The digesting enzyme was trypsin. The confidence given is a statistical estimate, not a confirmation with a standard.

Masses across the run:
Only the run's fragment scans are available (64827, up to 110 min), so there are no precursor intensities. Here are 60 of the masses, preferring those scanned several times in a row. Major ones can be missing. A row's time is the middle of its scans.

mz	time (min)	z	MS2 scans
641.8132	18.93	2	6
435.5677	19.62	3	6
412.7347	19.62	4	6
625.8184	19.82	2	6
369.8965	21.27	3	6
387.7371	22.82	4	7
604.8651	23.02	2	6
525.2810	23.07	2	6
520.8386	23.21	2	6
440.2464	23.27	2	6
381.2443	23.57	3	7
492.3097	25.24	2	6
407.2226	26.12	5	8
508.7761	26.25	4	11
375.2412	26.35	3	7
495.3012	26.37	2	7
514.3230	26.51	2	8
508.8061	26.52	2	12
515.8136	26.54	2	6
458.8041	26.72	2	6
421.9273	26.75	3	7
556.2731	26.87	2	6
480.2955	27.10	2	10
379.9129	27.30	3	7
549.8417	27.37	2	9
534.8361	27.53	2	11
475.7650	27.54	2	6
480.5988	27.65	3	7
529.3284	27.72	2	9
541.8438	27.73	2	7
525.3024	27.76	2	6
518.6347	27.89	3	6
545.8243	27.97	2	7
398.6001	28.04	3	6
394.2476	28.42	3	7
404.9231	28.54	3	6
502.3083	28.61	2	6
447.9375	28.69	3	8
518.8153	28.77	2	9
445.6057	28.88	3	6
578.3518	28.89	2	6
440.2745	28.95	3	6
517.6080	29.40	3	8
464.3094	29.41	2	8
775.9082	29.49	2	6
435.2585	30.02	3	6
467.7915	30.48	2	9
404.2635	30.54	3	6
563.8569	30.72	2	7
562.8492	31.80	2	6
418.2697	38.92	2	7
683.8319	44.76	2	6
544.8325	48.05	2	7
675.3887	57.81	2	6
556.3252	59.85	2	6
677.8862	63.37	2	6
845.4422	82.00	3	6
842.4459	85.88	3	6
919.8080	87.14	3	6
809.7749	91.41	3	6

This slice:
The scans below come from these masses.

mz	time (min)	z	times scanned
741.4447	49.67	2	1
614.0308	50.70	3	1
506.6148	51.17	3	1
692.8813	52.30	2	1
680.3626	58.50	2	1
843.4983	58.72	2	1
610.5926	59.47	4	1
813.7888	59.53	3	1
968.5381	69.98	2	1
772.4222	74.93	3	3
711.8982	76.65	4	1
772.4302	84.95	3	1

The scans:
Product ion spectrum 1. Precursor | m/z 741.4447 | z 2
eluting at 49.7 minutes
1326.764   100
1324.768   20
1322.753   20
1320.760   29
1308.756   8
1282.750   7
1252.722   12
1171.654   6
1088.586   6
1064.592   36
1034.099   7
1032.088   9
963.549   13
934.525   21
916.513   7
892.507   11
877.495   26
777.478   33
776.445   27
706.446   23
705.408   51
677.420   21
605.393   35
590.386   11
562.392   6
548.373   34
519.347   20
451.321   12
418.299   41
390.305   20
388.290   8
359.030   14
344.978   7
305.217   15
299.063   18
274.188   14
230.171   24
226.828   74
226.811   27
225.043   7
Likeliest peptide: (+304.21)-ITADATGPK(+304.21) [99%]
Ion assignments:
- 305.217: tag ion
- 390.305: a1
- 418.299: b1
- 451.321: y1
- 519.347: b2
- 548.373: y2
- 562.392: a3
- 590.386: b3
- 605.393: y3
- 677.420: a4
- 705.408: b4
- 706.446: y4
- 776.445: b5
- 777.478: y5
- 877.495: b6
- 892.507: y6
- 916.513: b7-H2O
- 934.525: b7
- 963.549: y7
- 1064.592: y8

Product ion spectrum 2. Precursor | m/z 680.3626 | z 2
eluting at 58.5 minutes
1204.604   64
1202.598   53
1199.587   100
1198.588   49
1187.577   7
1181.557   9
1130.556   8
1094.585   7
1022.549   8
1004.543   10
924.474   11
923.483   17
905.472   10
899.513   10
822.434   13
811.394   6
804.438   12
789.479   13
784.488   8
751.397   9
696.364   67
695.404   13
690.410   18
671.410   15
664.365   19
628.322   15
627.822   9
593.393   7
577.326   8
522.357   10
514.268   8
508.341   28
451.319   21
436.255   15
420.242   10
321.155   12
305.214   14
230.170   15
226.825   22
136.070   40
Likeliest peptide: (+304.21)-MLDSATVYR [90%]
Ion assignments:
- 305.214: tag ion
- 321.155: y2-NH3
- 436.255: b1
- 664.365: b3
- 696.364: y6
- 751.397: b4
- 811.394: y7
- 822.434: b5
- 905.472: b6-H2O
- 923.483: b6
- 924.474: y8
- 1004.543: b7-H2O
- 1022.549: b7

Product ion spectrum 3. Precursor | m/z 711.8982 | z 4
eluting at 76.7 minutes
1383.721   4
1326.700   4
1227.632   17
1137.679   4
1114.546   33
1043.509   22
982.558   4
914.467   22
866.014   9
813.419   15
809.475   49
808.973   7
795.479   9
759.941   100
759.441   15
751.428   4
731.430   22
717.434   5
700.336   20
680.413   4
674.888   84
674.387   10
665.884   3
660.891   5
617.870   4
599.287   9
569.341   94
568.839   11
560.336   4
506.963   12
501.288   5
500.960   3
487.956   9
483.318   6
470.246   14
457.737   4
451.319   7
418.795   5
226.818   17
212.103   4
Likeliest peptide: (+304.21)-VK(+304.21)EGDPNLGVIAETLTEHGTR [99%]
Ion assignments:
- 212.103: internal-PN
- 418.795: b2++
- 457.737: y8++
- 470.246: y4
- 483.318: b3++
- 560.336: b5-H2O++
- 569.341: b5++
- 599.287: y5
- 617.870: b6++
- 665.884: b7-H2O++
- 674.888: b7++
- 700.336: y6
- 731.430: b8++
- 751.428: b9-NH3++
- 759.941: b9++
- 809.475: b10++
- 813.419: y7
- 866.014: b11++
- 914.467: y8
- 1043.509: y9
- 1114.546: y10
- 1137.679: b5
- 1227.632: y11
- 1326.700: y12
- 1383.721: y13

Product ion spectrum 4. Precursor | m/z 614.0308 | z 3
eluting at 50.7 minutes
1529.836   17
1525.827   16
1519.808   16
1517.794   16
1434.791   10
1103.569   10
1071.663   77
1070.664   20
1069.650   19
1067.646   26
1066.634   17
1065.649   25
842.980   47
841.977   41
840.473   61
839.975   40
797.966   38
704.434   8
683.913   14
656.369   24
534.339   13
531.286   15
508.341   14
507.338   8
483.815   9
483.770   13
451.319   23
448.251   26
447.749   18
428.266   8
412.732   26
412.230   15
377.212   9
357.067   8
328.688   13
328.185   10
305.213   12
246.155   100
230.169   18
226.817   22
Likeliest peptide: (+304.21)-K(+304.21)TQTLEGLDAR [99%]
Ion assignments:
- 246.155: y2
- 305.213: tag ion
- 483.815: b3++
- 531.286: y5
- 534.339: b4++
- 683.913: b7++
- 797.966: b9++
- 1103.569: y10

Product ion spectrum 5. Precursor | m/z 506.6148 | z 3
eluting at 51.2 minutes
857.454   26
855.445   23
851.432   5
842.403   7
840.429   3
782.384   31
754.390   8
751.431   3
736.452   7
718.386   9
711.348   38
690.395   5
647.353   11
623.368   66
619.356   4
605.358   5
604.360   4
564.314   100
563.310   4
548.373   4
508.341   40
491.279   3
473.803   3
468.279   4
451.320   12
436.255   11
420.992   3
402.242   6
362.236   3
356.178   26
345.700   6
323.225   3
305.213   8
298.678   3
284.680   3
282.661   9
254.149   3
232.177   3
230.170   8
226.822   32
Likeliest peptide: (+304.21)-MAGM(+15.99)AIDGK(+304.21) [99%]
Ion assignments:
- 305.213: tag ion
- 436.255: b1
- 451.320: y1
- 508.341: y2
- 564.314: b3
- 605.358: y3-H2O
- 623.368: y3
- 647.353: b4-CH4SO
- 711.348: b4
- 718.386: b5-CH4SO
- 736.452: y4
- 754.390: a5
- 782.384: b5

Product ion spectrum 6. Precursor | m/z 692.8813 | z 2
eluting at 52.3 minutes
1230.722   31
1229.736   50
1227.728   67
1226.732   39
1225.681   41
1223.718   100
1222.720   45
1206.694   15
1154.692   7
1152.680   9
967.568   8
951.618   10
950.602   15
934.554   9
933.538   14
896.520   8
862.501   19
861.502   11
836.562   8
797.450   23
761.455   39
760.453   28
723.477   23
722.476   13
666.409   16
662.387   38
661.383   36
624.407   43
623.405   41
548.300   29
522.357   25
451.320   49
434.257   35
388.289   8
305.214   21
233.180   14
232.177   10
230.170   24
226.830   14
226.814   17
Likeliest peptide: FAAQAVMGSAK(+304.21) [90%]
Ion assignments:
- 305.214: tag ion
- 451.320: y1
- 522.357: y2
- 666.409: y4
- 797.450: y5
- 896.520: y6

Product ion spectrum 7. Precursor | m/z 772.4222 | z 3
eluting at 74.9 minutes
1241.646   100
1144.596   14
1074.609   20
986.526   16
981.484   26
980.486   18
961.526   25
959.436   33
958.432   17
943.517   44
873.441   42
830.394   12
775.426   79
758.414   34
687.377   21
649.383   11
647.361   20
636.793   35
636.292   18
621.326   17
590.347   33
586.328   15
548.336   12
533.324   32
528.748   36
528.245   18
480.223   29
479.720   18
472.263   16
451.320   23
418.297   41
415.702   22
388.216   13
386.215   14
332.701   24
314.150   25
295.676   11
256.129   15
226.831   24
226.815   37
Likeliest peptide: (+304.21)-LN(+0.98)GGQVSLPGTLDATSINPR [99%]
Ion assignments:
- 256.129: internal-PGT
- 386.215: y3
- 418.297: b1
- 533.324: b2
- 586.328: y5
- 590.347: b3
- 621.326: y12++
- 647.361: b4
- 687.377: y6
- 758.414: y7
- 775.426: b5
- 873.441: y8
- 943.517: b7-H2O
- 961.526: b7
- 986.526: y9
- 1074.609: b8
- 1144.596: y11
- 1241.646: y12

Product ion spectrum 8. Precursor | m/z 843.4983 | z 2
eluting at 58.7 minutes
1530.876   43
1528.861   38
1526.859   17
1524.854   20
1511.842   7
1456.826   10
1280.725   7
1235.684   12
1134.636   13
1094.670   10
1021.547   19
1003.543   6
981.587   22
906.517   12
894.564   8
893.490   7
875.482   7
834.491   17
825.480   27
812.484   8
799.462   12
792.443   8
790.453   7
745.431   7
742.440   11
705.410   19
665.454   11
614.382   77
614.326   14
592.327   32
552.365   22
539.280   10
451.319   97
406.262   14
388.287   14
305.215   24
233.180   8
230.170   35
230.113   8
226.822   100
Likeliest peptide: (+304.21)-TADLSTQLTK(+304.21) [99%]
Ion assignments:
- 305.215: tag ion
- 406.262: b1
- 451.319: y1
- 552.365: y2
- 592.327: b3
- 665.454: y3
- 705.410: b4
- 792.443: b5
- 834.491: precursor-H2O++
- 875.482: b6-H2O
- 893.490: b6
- 894.564: y5
- 981.587: y6
- 1003.543: b7-H2O
- 1021.547: b7
- 1094.670: y7
- 1134.636: b8
- 1235.684: b9
- 1280.725: y9

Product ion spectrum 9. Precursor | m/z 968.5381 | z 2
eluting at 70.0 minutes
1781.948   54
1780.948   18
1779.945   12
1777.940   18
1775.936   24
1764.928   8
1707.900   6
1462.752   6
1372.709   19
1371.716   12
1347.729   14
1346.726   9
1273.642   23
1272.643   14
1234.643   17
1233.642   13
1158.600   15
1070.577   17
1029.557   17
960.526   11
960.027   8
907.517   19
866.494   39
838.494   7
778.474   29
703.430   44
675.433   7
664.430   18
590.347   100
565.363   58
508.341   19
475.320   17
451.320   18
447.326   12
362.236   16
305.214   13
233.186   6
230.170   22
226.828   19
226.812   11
Likeliest peptide: (+304.21)-GIDIYYENVGGK(+304.21) [99%]
Ion assignments:
- 305.214: tag ion
- 362.236: b1
- 447.326: a2
- 451.320: y1
- 475.320: b2
- 508.341: y2
- 565.363: y3
- 590.347: b3
- 664.430: y4
- 675.433: a4
- 703.430: b4
- 778.474: y5
- 838.494: a5
- 866.494: b5
- 907.517: y6
- 960.027: precursor-NH3++
- 960.526: precursor-NH3++ M+1
- 1029.557: b6
- 1070.577: y7
- 1158.600: b7
- 1233.642: y8
- 1234.643: y8 M+1
- 1272.643: b8
- 1346.726: y9
- 1347.729: y9 M+1
- 1371.716: b9
- 1372.709: b9 M+1

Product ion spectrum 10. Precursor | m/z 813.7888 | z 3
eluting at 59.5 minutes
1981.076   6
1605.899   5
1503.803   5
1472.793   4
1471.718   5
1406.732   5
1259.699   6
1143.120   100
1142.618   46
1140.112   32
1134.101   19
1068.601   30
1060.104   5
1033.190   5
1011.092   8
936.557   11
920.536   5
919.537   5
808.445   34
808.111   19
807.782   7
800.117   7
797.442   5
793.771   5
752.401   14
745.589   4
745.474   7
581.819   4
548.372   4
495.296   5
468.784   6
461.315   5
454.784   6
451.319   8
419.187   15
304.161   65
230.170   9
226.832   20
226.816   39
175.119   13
Likeliest peptide: (+304.21)-RGFAVTPPELTK(+304.21)DDER [90%]
Ion assignments:
- 175.119: y1
- 304.161: y2
- 419.187: y3
- 461.315: b1
- 468.784: b6++
- 581.819: y7-H2O++
- 752.401: y10++
- 807.782: precursor-H2O+++
- 808.111: precursor-NH3+++
- 808.445: precursor-NH3+++ M+1
- 919.537: b6-NH3
- 920.536: b6-NH3 M+1
- 936.557: b6
- 1011.092: b13++
- 1068.601: b14++
- 1259.699: b9
- 1406.732: y9
- 1503.803: y10

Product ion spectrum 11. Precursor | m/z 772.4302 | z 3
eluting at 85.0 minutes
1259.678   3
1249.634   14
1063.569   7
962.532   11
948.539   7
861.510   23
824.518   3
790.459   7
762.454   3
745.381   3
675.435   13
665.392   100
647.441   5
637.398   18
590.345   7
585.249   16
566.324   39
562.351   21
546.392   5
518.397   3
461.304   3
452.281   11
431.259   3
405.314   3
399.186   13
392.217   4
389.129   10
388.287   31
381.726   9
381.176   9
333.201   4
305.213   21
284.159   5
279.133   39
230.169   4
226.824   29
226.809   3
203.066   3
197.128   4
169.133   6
Likeliest peptide: (+304.21)-FNVPVSDADIEK(+304.21)LPY [99%]
Ion assignments:
- 169.133: internal-VP-CO
- 197.128: internal-VP
- 203.066: internal-SD
- 279.133: y2
- 284.159: internal-PVS
- 305.213: tag ion
- 389.129: internal-SDAD
- 392.217: y3
- 399.186: internal-PVSD
- 452.281: b1
- 518.397: internal-K(+304.21)L-CO
- 546.392: internal-K(+304.21)L
- 562.351: internal-EK(+304.21)
- 566.324: b2
- 585.249: internal-PVSDAD
- 637.398: a3
- 665.392: b3
- 675.435: internal-IEK(+304.21)
- 790.459: internal-DIEK(+304.21)
- 824.518: y4
- 861.510: b5
- 948.539: b6
- 962.532: b12++
- 1063.569: b7
- 1249.634: b9

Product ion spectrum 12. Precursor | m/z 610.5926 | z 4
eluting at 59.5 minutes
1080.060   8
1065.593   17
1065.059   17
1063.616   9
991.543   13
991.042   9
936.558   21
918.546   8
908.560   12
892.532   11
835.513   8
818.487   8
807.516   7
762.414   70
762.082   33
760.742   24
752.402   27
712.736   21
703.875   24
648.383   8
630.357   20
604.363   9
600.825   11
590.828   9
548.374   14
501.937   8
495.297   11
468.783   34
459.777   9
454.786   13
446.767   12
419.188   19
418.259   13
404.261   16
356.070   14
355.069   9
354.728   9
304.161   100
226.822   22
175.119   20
Same neutral mass as scan 10, at another charge and at about the same time. Recurring here: scan 10's b6, b6++, y1, y2, y3 and y10++.
Likeliest peptide: (+304.21)-RGFAVTPPELTK(+304.21)DDER [90%]
Ion assignments:
- 175.119: y1
- 304.161: y2
- 418.259: b5++
- 419.188: y3
- 459.777: b6-H2O++
- 468.783: b6++
- 501.937: y10+++
- 590.828: y7++
- 630.357: b9++
- 648.383: b3-NH3
- 703.875: y9++
- 712.736: b14+++
- 752.402: y10++
- 807.516: a5
- 818.487: b5-NH3
- 835.513: b5
- 908.560: a6
- 918.546: b6-H2O
- 936.558: b6

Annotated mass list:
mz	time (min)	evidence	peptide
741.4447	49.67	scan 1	(+304.21)-ITADATGPK(+304.21)
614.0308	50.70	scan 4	(+304.21)-K(+304.21)TQTLEGLDAR
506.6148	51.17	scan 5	(+304.21)-MAGM(+15.99)AIDGK(+304.21)
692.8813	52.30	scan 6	FAAQAVMGSAK(+304.21)
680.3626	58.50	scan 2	(+304.21)-MLDSATVYR
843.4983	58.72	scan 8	(+304.21)-TADLSTQLTK(+304.21)
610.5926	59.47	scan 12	(+304.21)-RGFAVTPPELTK(+304.21)DDER
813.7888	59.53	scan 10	(+304.21)-RGFAVTPPELTK(+304.21)DDER
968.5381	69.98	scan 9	(+304.21)-GIDIYYENVGGK(+304.21)
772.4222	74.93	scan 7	(+304.21)-LN(+0.98)GGQVSLPGTLDATSINPR
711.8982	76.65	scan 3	(+304.21)-VK(+304.21)EGDPNLGVIAETLTEHGTR
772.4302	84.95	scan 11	(+304.21)-FNVPVSDADIEK(+304.21)LPY